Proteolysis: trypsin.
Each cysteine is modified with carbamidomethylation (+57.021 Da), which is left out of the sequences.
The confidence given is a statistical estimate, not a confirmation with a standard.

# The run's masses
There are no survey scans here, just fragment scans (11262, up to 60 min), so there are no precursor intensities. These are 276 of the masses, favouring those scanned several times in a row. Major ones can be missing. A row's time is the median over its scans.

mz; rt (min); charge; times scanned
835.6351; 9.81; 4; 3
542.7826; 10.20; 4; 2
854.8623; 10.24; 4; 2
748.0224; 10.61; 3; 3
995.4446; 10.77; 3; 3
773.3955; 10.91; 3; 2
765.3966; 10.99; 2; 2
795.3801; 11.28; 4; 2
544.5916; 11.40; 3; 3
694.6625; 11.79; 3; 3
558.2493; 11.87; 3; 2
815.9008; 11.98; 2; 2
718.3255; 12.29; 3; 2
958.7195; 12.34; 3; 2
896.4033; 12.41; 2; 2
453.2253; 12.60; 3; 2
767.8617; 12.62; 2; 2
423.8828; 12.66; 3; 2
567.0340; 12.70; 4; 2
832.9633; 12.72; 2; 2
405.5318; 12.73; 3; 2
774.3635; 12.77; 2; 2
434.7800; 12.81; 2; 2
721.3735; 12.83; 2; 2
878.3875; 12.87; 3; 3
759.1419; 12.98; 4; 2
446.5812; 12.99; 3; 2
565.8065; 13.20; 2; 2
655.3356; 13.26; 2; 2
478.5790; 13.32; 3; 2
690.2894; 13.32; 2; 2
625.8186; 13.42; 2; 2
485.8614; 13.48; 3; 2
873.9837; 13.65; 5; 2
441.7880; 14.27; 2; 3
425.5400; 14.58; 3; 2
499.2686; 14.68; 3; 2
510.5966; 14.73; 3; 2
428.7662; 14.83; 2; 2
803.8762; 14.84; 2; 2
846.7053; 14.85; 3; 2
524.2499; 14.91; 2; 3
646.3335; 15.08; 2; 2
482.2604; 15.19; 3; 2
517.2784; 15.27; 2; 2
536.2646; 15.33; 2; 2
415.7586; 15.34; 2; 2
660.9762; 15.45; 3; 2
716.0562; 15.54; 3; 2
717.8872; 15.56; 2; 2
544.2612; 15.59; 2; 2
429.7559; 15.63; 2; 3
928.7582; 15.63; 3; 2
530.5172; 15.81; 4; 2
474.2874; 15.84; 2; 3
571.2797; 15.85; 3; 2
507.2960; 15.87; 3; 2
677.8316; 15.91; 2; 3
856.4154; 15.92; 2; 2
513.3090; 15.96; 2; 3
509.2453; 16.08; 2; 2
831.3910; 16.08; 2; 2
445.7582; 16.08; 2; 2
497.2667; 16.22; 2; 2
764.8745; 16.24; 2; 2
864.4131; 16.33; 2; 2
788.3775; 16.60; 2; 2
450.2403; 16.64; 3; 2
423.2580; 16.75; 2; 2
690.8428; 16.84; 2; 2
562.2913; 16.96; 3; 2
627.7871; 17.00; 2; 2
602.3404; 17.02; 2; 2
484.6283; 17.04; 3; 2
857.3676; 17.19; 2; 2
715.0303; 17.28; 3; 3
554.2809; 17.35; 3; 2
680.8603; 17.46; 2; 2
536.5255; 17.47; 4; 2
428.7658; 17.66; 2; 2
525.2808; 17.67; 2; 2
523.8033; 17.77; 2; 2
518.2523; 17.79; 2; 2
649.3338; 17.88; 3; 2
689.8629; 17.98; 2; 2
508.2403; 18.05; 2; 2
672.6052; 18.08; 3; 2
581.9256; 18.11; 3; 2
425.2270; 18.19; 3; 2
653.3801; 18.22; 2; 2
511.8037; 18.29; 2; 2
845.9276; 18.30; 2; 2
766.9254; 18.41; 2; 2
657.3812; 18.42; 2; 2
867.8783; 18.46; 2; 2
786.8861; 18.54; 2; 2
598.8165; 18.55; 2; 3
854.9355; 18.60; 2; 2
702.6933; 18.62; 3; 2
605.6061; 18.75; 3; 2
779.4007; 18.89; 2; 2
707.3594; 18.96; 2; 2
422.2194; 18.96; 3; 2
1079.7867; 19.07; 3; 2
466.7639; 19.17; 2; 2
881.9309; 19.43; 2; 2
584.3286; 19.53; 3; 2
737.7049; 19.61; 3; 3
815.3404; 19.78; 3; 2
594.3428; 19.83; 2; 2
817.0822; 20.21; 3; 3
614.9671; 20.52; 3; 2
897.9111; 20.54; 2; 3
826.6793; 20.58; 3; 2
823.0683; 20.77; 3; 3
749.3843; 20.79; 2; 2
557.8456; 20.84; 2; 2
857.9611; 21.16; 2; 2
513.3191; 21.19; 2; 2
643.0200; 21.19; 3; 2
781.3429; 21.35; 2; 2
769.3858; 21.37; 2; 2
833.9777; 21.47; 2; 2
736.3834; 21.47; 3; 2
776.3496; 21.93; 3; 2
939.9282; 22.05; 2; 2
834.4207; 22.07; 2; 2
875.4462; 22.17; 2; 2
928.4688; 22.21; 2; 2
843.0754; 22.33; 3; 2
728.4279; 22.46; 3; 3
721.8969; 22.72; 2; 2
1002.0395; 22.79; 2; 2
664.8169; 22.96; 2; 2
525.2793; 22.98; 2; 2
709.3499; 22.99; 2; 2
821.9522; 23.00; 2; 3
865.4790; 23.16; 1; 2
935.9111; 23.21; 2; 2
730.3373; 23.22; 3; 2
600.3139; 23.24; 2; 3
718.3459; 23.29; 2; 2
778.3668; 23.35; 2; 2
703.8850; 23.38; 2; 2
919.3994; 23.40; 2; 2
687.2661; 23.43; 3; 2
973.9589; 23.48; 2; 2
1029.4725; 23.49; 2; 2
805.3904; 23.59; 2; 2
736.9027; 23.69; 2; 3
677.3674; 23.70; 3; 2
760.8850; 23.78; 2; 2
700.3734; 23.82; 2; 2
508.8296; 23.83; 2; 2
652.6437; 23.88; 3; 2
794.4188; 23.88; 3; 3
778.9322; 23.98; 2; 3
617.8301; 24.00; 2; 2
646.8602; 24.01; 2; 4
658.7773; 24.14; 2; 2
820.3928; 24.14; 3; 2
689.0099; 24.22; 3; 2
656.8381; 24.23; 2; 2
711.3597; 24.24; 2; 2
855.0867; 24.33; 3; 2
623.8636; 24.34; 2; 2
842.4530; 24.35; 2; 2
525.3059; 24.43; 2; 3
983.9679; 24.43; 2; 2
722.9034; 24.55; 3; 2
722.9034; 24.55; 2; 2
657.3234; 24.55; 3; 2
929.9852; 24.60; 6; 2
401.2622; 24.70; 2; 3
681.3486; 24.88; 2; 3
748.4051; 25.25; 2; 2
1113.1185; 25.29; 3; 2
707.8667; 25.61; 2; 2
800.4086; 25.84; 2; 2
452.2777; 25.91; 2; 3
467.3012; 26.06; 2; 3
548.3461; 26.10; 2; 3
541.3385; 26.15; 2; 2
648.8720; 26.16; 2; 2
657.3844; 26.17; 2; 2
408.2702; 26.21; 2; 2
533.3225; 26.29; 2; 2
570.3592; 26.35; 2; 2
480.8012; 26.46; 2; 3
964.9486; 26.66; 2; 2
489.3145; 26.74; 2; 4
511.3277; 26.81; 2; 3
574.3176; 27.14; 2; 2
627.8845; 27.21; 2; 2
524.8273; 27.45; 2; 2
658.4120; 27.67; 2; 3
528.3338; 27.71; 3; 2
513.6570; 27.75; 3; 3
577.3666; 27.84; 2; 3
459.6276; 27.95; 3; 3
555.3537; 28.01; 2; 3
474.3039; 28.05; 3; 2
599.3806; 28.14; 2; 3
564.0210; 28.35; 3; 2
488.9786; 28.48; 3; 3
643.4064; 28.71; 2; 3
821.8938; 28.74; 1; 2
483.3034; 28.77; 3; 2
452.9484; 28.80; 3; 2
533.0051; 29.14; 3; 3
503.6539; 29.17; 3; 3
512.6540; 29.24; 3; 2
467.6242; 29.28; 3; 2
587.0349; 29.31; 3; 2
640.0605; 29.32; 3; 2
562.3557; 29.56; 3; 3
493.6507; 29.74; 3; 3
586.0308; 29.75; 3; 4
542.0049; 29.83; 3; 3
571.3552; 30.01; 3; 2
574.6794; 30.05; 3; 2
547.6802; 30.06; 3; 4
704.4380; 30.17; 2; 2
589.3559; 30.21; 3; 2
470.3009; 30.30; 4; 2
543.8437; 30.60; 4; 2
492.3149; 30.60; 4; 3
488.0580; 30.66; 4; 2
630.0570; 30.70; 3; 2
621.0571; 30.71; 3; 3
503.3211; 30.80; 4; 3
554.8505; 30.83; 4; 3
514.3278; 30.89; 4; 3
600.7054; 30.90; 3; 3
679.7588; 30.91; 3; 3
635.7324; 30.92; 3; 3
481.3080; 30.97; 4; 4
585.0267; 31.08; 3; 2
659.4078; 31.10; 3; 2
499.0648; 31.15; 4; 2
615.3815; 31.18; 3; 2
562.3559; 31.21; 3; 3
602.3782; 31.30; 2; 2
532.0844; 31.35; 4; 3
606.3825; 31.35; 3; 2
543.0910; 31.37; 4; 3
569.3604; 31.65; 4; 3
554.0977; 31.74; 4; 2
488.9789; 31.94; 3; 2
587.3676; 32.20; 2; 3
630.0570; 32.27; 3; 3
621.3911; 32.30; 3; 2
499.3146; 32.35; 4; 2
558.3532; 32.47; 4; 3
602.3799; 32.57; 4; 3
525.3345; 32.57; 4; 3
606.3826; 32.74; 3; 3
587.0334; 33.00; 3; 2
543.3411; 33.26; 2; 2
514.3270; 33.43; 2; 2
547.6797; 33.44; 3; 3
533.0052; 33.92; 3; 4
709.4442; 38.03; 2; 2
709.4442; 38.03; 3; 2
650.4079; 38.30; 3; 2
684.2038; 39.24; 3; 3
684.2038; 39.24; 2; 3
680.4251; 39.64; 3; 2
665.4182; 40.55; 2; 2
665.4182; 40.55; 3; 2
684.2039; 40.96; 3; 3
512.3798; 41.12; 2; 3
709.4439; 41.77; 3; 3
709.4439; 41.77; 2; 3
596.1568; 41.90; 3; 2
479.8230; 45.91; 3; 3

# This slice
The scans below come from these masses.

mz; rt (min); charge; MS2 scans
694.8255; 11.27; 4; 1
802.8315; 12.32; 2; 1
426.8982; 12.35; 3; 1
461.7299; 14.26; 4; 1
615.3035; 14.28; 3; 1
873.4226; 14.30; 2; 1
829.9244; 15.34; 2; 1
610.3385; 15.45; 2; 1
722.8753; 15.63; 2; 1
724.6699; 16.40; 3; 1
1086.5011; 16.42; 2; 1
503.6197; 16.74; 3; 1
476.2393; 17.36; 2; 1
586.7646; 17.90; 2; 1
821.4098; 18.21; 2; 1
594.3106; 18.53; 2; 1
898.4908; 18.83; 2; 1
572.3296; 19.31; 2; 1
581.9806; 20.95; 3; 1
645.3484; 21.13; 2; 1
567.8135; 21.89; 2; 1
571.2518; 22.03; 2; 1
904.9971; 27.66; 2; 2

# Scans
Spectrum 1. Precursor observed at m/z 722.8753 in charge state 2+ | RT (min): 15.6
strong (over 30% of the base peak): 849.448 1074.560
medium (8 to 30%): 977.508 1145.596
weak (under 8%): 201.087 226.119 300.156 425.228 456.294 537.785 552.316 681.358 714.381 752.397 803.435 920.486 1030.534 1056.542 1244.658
Annotation: 201.087 = b2, 226.119 = internal APG, 300.156 = b3, 425.228 = y7++, 537.785 = y10++, 552.316 = y4, 681.358 = y5, 752.397 = y6, 849.448 = y7, 920.486 = y8, 977.508 = y9, 1056.542 = y10-H2O, 1074.560 = y10, 1145.596 = y11, 1244.658 = y12
Ranked matches:
* AEVAPGAPAETIYR (near certain, 99%)

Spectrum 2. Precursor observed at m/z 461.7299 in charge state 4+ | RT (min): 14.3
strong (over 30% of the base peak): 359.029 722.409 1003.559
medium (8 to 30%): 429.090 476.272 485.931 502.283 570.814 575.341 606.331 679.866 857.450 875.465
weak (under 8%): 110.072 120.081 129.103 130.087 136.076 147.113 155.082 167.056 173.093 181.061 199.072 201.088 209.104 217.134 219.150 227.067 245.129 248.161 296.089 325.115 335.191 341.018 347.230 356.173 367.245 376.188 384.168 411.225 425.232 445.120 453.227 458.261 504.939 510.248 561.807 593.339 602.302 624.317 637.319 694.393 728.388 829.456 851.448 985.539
Annotation: 110.072 = H immonium, 120.081 = F immonium, 129.103 = y1-H2O, 130.087 = y1-NH3, 136.076 = Y immonium, 147.113 = y1, 155.082 = internal GP, 209.104 = internal AH, 217.134 = internal PF-CO, 227.067 = b2-H2O, 245.129 = internal PF, 335.191 = y8+++, 356.173 = internal FAH, 367.245 = internal PIR, 411.225 = y3, 453.227 = internal PFAH, 485.931 = y12+++, 502.283 = y8++, 504.939 = y13+++, 561.807 = y9-H2O++, 570.814 = y9++, 593.339 = internal PIRPE, 606.331 = y10++, 637.319 = y5, 679.866 = y11++, 694.393 = internal PIRPET, 728.388 = y12++, 1003.559 = y8
Ranked matches:
* EDSGPFAHPIRPETYK (near certain, 99%)

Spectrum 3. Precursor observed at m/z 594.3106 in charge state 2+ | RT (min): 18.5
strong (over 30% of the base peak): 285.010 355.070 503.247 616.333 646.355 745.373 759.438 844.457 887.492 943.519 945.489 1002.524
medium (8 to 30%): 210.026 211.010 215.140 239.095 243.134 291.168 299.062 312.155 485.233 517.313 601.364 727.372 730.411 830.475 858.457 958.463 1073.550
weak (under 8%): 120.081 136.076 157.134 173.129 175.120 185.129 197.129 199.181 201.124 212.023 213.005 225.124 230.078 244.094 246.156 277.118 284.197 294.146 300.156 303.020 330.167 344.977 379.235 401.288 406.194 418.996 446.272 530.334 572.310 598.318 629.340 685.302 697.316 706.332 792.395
Annotation: 215.140 = a2, 225.124 = b2-H2O, 243.134 = b2, 291.168 = y3, 300.156 = y6-NH3++, 312.155 = b3-H2O, 330.167 = b3, 406.194 = y4, 485.233 = y5-H2O, 503.247 = y5, 598.318 = y6-H2O, 616.333 = y6, 745.373 = y7, 858.457 = y8, 945.489 = y9
Ranked matches:
* EISIELPDGSK (near certain, 99%)

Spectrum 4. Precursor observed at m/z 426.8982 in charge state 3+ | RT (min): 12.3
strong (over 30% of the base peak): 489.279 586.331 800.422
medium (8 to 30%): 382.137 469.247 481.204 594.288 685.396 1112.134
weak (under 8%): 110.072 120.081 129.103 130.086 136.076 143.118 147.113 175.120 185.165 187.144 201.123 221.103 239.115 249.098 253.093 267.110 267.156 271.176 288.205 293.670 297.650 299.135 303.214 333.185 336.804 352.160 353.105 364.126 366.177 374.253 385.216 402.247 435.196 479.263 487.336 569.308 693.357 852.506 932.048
Annotation: 110.072 = H immonium, 175.120 = y1, 185.165 = a2, 239.115 = internal EH-CO, 249.098 = internal EH-H2O, 253.093 = internal HD, 267.110 = internal EH, 271.176 = y2-NH3, 288.205 = y2, 293.670 = y5++, 297.650 = b5++, 299.135 = internal PSN, 352.160 = internal HDV, 364.126 = internal EHD-H2O, 366.177 = internal VEH, 382.137 = internal EHD, 385.216 = y3-NH3, 402.247 = y3, 469.247 = y8++, 479.263 = b4, 481.204 = internal VEHD, 489.279 = y4, 569.308 = y5-NH3, 586.331 = y5, 594.288 = b5, 685.396 = y6, 693.357 = b6, 800.422 = y7
Ranked matches:
* IVEHDVPSNLR (near certain, 99%)

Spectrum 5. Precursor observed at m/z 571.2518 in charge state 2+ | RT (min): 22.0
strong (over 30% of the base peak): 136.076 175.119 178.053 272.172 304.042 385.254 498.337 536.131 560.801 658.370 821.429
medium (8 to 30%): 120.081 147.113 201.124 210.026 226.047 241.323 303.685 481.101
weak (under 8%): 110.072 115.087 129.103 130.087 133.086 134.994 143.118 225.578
Annotation: 136.076 = Y immonium, 175.119 = y1, 272.172 = y2, 385.254 = y3, 498.337 = y4, 658.370 = y5, 821.429 = y6
Ranked matches:
* CCYCLLPR (near certain, 99%)

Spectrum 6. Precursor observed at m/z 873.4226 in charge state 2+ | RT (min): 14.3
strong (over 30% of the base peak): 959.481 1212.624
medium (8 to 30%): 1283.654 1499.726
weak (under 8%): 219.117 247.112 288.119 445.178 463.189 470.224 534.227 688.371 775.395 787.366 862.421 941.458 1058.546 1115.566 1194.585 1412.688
Annotation: 219.117 = a2, 247.112 = b2, 288.119 = internal SEA, 445.178 = b4-H2O, 463.189 = b4, 470.224 = b5-CH4SO, 534.227 = b5, 688.371 = y6, 775.395 = y7, 787.366 = b8, 862.421 = y8, 941.458 = y9-H2O, 959.481 = y9, 1058.546 = y10, 1115.566 = y11, 1212.624 = y12, 1283.654 = y13, 1412.688 = y14, 1499.726 = y15
Ranked matches:
* M(ox)VSEAPGVPSSPSTEVR (near certain, 99%)

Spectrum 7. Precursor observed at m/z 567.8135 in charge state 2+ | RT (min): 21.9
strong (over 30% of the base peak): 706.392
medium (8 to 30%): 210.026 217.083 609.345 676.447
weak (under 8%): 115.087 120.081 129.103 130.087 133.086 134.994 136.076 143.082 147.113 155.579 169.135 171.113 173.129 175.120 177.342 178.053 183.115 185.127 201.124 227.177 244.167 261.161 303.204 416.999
Annotation: 120.081 = F immonium, 129.103 = y1-H2O, 130.087 = y1-NH3, 147.113 = y1, 201.124 = y2-NH3, 217.083 = b2, 609.345 = y5, 706.392 = y6
Ranked matches:
* TDIVPPFFAK (very likely, 90%)

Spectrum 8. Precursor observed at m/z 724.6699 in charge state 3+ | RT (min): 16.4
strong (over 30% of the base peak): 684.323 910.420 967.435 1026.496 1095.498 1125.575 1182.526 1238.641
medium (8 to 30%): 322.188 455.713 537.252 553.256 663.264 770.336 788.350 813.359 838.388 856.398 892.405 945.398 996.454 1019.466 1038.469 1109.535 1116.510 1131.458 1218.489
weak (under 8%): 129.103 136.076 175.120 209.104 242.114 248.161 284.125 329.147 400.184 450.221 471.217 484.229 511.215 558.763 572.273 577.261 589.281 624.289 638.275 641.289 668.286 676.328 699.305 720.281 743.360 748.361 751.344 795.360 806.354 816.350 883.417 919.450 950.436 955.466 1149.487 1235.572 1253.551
Annotation: 129.103 = y1-H2O, 242.114 = b3-H2O, 248.161 = y2, 284.125 = internal GPE, 329.147 = b4-H2O, 400.184 = b5-H2O, 450.221 = y4, 455.713 = y8++, 471.217 = b6-H2O, 484.229 = y9++, 537.252 = y5, 572.273 = b7-H2O, 663.264 = internal PEFSSD, 684.323 = y6, 748.361 = y15++, 788.350 = b9-H2O, 795.360 = y7-H2O, 806.354 = b9, 813.359 = y7, 892.405 = y8-H2O, 910.420 = y8, 919.450 = b10, 967.435 = y9, 1038.469 = y10, 1095.498 = y11, 1116.510 = b13-H2O, 1182.526 = y12, 1235.572 = y13-H2O, 1253.551 = y13
Ranked matches:
* ASTSAATSELASGAGPEFSSDTK (near certain, 99%)

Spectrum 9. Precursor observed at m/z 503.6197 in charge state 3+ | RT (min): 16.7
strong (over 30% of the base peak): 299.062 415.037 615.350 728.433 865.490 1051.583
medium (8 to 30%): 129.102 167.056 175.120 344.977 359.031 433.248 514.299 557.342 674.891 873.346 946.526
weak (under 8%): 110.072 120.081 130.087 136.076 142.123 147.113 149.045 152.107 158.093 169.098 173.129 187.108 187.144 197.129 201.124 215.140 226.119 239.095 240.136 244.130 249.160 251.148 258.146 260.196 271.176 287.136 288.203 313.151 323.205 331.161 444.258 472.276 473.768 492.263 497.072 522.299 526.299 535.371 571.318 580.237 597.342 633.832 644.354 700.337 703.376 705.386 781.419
Annotation: 110.072 = H immonium, 158.093 = y1-NH3, 169.098 = internal VS-H2O, 175.120 = y1, 187.108 = internal VS, 187.144 = a2, 197.129 = b2-H2O, 215.140 = b2, 226.119 = internal SGV-H2O, 244.130 = internal SGV, 251.148 = internal HL, 287.136 = y2-NH3, 331.161 = internal SGVS, 433.248 = y7++, 514.299 = y4, 526.299 = y9++, 597.342 = y5-H2O, 615.350 = y5, 644.354 = b7, 728.433 = y6, 781.419 = b8, 865.490 = y7, 1051.583 = y9
Ranked matches:
* LTSGVSVHLTPLER (near certain, 99%)

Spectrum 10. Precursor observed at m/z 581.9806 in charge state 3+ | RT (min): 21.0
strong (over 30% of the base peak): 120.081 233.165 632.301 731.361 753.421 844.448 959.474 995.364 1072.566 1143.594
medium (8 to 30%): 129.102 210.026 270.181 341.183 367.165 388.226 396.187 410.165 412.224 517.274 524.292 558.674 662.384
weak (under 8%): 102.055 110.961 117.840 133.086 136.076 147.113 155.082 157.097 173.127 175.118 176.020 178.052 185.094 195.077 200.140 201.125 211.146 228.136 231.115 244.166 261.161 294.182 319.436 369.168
Annotation: 102.055 = E immonium, 120.081 = F immonium, 175.118 = y1, 200.140 = internal KA, 233.165 = a2, 261.161 = b2, 341.183 = internal PDK, 388.226 = y4, 517.274 = y5, 632.301 = y6, 731.361 = y7, 844.448 = y8, 959.474 = y9, 1072.566 = y10, 1143.594 = y11
Ranked matches:
* FLPDKAIDLVDEAAAR (near certain, 99%)

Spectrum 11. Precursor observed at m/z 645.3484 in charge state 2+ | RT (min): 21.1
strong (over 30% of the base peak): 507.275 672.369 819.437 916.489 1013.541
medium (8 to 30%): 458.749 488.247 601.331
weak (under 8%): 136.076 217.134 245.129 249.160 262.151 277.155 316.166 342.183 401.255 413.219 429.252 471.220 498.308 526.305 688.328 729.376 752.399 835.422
Annotation: 136.076 = Y immonium, 217.134 = internal PF-CO, 245.129 = internal PF, 249.160 = a2, 262.151 = y2, 277.155 = b2, 316.166 = internal PFA, 342.183 = internal PPF, 413.219 = internal PPFA, 429.252 = internal PFAL, 458.749 = y8++, 471.220 = y4-NH3, 488.247 = y4, 507.275 = y9++, 526.305 = internal PPFAL, 601.331 = y5, 672.369 = y6, 819.437 = y7, 916.489 = y8, 1013.541 = y9
Ranked matches:
* YLPPFALPESR (near certain, 99%)

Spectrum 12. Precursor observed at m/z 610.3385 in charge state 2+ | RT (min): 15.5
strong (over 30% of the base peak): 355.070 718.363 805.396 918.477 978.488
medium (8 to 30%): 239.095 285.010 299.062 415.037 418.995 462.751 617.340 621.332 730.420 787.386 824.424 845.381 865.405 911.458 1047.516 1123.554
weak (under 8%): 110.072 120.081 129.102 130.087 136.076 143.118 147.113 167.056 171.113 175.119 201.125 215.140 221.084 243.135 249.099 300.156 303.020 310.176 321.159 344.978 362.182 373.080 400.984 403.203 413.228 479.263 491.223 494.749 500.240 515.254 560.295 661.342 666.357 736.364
Annotation: 120.081 = F immonium, 129.102 = y1-H2O, 130.087 = y1-NH3, 147.113 = y1, 201.125 = y2-NH3, 479.263 = y4, 621.332 = y6, 736.364 = y7, 865.405 = y8, 978.488 = y9
Ranked matches:
* KLLEDAANFAK (near certain, 99%)

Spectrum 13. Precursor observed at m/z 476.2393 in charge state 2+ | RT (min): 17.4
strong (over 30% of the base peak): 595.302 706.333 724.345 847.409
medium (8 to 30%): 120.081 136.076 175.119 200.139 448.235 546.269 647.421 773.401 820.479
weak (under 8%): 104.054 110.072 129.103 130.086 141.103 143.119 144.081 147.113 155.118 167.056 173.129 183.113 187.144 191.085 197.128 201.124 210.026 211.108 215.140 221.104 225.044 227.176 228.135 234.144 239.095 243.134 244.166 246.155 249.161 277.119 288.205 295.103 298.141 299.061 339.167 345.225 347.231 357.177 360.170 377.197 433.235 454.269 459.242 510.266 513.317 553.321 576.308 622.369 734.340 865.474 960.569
Annotation: 104.054 = M immonium, 120.081 = F immonium, 175.119 = y1, 200.139 = a2, 211.108 = b2-NH3, 215.140 = internal LE-CO, 228.135 = b2, 243.134 = internal LE, 246.155 = y2, 277.119 = internal EF, 339.167 = b3-H2O, 357.177 = b3, 360.170 = y3-NH3, 377.197 = y3, 448.235 = y4, 595.302 = y5, 724.345 = y6
Ranked matches:
* NLEFAMAR (near certain, 99%)

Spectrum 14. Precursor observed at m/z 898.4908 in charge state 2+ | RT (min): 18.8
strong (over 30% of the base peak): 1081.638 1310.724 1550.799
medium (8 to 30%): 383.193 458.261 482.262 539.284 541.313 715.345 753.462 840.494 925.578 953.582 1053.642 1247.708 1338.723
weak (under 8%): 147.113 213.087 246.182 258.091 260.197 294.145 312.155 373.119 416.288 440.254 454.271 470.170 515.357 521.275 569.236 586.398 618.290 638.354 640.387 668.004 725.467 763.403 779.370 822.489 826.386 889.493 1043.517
Annotation: 147.113 = y1, 213.087 = internal PD, 246.182 = y2, 258.091 = internal PC, 312.155 = internal PDV, 373.119 = internal CPD, 440.254 = y4-H2O, 458.261 = y4, 470.170 = internal PCPD, 541.313 = b5, 569.236 = internal PCPDV, 618.290 = y5, 640.387 = b6, 715.345 = y6, 725.467 = a7, 753.462 = b7, 822.489 = b8-H2O, 826.386 = y7-NH3, 840.494 = b8, 889.493 = prec-H2O++, 925.578 = a9, 953.582 = b9, 1043.517 = y9, 1053.642 = a10, 1081.638 = b10, 1310.724 = a12, 1338.723 = b12, 1550.799 = b14
Ranked matches:
* VRLGDVISIQPCPDVK (near certain, 99%)

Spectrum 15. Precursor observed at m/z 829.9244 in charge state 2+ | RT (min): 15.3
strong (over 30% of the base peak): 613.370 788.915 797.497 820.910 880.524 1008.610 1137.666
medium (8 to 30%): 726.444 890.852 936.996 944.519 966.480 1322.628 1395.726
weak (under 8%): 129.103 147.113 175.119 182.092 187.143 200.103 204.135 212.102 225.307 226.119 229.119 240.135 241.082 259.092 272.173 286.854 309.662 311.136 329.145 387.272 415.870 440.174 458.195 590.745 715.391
Annotation: 175.119 = y1, 182.092 = b2-H2O, 200.103 = b2, 311.136 = b3-H2O, 329.145 = b3, 387.272 = y3, 440.174 = b4-H2O, 458.195 = b4, 613.370 = y5, 726.444 = y6, 797.497 = y7, 820.910 = prec-H2O++, 880.524 = y8-CH4SO, 944.519 = y8, 1137.666 = y10-CH4SO
Ranked matches:
* QAEEEKM(ox)ALPELVR (near certain, 99%)

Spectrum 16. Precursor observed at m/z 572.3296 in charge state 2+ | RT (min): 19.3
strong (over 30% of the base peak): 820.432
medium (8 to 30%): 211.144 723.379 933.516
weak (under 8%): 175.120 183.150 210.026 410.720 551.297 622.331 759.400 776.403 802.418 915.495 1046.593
Annotation: 175.120 = y1, 183.150 = a2, 211.144 = b2, 410.720 = y8++, 551.297 = y5, 622.331 = y6, 723.379 = y7, 802.418 = y8-H2O, 820.432 = y8, 933.516 = y9, 1046.593 = y10
Ranked matches:
* PLLPTAASFAR (near certain, 99%)

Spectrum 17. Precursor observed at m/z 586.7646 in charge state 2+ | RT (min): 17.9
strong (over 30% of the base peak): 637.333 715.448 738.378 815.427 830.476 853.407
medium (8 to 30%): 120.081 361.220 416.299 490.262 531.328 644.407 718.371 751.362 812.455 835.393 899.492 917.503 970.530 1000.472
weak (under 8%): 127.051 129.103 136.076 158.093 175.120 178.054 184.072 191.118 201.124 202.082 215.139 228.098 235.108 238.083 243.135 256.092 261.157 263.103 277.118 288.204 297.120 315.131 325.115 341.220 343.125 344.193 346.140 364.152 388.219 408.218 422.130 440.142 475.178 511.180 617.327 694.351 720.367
Annotation: 120.081 = F immonium, 158.093 = y1-NH3, 175.120 = y1, 235.108 = internal DF-CO, 263.103 = internal DF, 277.118 = internal FE, 344.193 = y3-NH3, 346.140 = internal FDT-H2O, 361.220 = y3, 364.152 = internal FDT, 490.262 = y4, 637.333 = y5, 720.367 = y6-H2O, 738.378 = y6, 835.393 = y7-H2O, 853.407 = y7, 1000.472 = y8
Ranked matches:
* GDFDTFESVR (near certain, 99%)

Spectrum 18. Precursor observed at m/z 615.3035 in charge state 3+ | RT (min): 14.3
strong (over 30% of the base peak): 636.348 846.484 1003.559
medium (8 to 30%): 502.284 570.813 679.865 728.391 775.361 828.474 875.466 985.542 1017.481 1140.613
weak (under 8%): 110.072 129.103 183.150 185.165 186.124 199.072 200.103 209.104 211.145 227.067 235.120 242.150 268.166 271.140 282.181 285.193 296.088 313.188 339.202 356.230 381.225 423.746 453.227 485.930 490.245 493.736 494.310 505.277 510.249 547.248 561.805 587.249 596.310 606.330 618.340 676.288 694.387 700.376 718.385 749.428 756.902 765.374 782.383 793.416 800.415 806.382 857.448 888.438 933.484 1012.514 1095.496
Same neutral mass as scan 2, at another charge and at about the same time. Recurring here: that scan's y8, y8++, y9++, y10++, y11++ and y12++.
Annotation: 110.072 = H immonium, 129.103 = y1-H2O, 183.150 = internal PI-CO, 209.104 = internal AH, 211.145 = internal PI, 227.067 = b2-H2O, 235.120 = internal HP, 453.227 = internal PFAH, 502.284 = y8++, 561.805 = y9-H2O++, 570.813 = y9++, 606.330 = y10++, 679.865 = y11++, 694.387 = internal PIRPET, 728.391 = y12++, 756.902 = y13++, 793.416 = y6, 800.415 = y14++, 985.542 = y8-H2O, 1003.559 = y8, 1140.613 = y9
Ranked matches:
* EDSGPFAHPIRPETYK (near certain, 99%)
Likely co-fragmented peptide: NVELVEGEEGR (2+, m/z 615.80): 547.248 = y5, 676.288 = y6, 775.361 = y7, 888.438 = y8, 1017.481 = y9

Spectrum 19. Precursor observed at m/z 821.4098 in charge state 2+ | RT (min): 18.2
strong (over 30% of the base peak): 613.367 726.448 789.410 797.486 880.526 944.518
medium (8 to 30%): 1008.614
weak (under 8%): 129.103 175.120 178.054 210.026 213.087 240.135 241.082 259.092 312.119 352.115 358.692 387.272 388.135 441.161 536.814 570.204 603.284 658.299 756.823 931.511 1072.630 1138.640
Against scan 15, this peptide measures about 17.03 Da lighter. Recurring here: that scan's y1, y3, y5, y6, y7 and y8. Shifted by that mass: that scan's b3 to 312.119, b4 to 441.161.
Annotation: 175.120 = y1, 241.082 = internal EE-H2O, 259.092 = internal EE, 312.119 = b3, 387.272 = y3, 388.135 = internal EEE, 441.161 = b4, 536.814 = y9++, 570.204 = b5, 613.367 = y5, 726.448 = y6, 789.410 = prec-CH4SO++, 797.486 = y7, 880.526 = y8-CH4SO, 944.518 = y8, 1008.614 = y9-CH4SO, 1072.630 = y9
Ranked matches:
* (pyro)-QAEEEKM(ox)ALPELVR (near certain, 99%)

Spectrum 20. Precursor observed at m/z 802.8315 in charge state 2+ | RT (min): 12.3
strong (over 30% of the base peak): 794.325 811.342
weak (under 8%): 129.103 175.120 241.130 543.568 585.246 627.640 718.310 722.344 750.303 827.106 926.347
Annotation: 175.120 = y1, 241.130 = b2-NH3, 585.246 = y4, 794.325 = b6, 811.342 = y6
Ranked matches:
* TRFNCDPESCYR (very likely, 90%)

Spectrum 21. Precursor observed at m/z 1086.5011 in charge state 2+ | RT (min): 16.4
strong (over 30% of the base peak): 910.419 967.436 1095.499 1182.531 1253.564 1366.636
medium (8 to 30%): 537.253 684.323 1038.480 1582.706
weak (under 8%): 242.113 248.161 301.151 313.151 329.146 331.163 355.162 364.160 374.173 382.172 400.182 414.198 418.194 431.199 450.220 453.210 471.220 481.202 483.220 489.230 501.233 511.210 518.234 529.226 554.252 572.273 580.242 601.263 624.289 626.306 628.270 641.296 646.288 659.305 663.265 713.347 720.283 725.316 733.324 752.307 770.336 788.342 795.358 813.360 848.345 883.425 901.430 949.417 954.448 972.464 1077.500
Same neutral mass as scan 8, in a different charge state and at about the same time. Recurring here: scan 8's y6, y7, y8, y9, y10, y11, y12 and y13.
Annotation: 242.113 = b3-H2O, 248.161 = y2, 329.146 = b4-H2O, 331.163 = internal TSAA, 355.162 = internal AGPE, 374.173 = internal PEF, 400.182 = b5-H2O, 418.194 = b5, 450.220 = y4, 471.220 = b6-H2O, 489.230 = b6, 537.253 = y5, 572.273 = b7-H2O, 659.305 = b8-H2O, 663.265 = internal PEFSSD, 684.323 = y6, 788.342 = b9-H2O, 795.358 = y7-H2O, 813.360 = y7, 901.430 = b10-H2O, 910.419 = y8, 949.417 = y9-H2O, 967.436 = y9, 972.464 = b11-H2O, 1038.480 = y10, 1077.500 = b12, 1095.499 = y11, 1182.531 = y12, 1253.564 = y13, 1366.636 = y14, 1582.706 = y16
Ranked matches:
* ASTSAATSELASGAGPEFSSDTK (near certain, 99%)

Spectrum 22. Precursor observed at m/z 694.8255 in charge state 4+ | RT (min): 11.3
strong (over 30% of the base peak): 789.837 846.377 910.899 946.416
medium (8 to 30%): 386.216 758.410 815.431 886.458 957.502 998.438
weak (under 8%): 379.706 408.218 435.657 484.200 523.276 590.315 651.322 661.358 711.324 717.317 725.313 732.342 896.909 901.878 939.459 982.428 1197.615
Annotation: none
Ranked matches: unknown

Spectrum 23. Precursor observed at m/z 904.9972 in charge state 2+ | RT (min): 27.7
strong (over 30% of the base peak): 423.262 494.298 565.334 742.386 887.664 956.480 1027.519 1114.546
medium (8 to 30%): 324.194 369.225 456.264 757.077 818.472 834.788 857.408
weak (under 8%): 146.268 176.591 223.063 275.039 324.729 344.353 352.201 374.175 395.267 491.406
Annotation: 324.194 = b3-NH3, 352.201 = y3-NH3, 369.225 = y3, 423.262 = b4-NH3, 494.298 = b5-NH3, 565.334 = b6-NH3, 742.386 = y8, 857.408 = y9, 956.480 = y10, 1027.519 = y11, 1114.546 = y12
Ranked matches:
* QVLVAALSAVDGASASPPR (very likely, 90%)

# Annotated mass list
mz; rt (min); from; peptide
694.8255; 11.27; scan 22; no label
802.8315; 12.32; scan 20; TRFNCDPESCYR
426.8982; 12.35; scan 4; IVEHDVPSNLR
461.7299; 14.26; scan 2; EDSGPFAHPIRPETYK
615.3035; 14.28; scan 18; EDSGPFAHPIRPETYK
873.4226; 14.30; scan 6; M(ox)VSEAPGVPSSPSTEVR
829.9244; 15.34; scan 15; QAEEEKM(ox)ALPELVR
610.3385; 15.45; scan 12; KLLEDAANFAK
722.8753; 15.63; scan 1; AEVAPGAPAETIYR
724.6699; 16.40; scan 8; ASTSAATSELASGAGPEFSSDTK
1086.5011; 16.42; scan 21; ASTSAATSELASGAGPEFSSDTK
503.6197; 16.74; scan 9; LTSGVSVHLTPLER
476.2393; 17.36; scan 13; NLEFAMAR
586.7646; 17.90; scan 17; GDFDTFESVR
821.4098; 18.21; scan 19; (pyro)-QAEEEKM(ox)ALPELVR
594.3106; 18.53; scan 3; EISIELPDGSK
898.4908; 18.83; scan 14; VRLGDVISIQPCPDVK
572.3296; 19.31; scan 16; PLLPTAASFAR
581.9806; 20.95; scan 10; FLPDKAIDLVDEAAAR
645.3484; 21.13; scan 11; YLPPFALPESR
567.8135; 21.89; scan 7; TDIVPPFFAK
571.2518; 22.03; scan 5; CCYCLLPR
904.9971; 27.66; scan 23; QVLVAALSAVDGASASPPR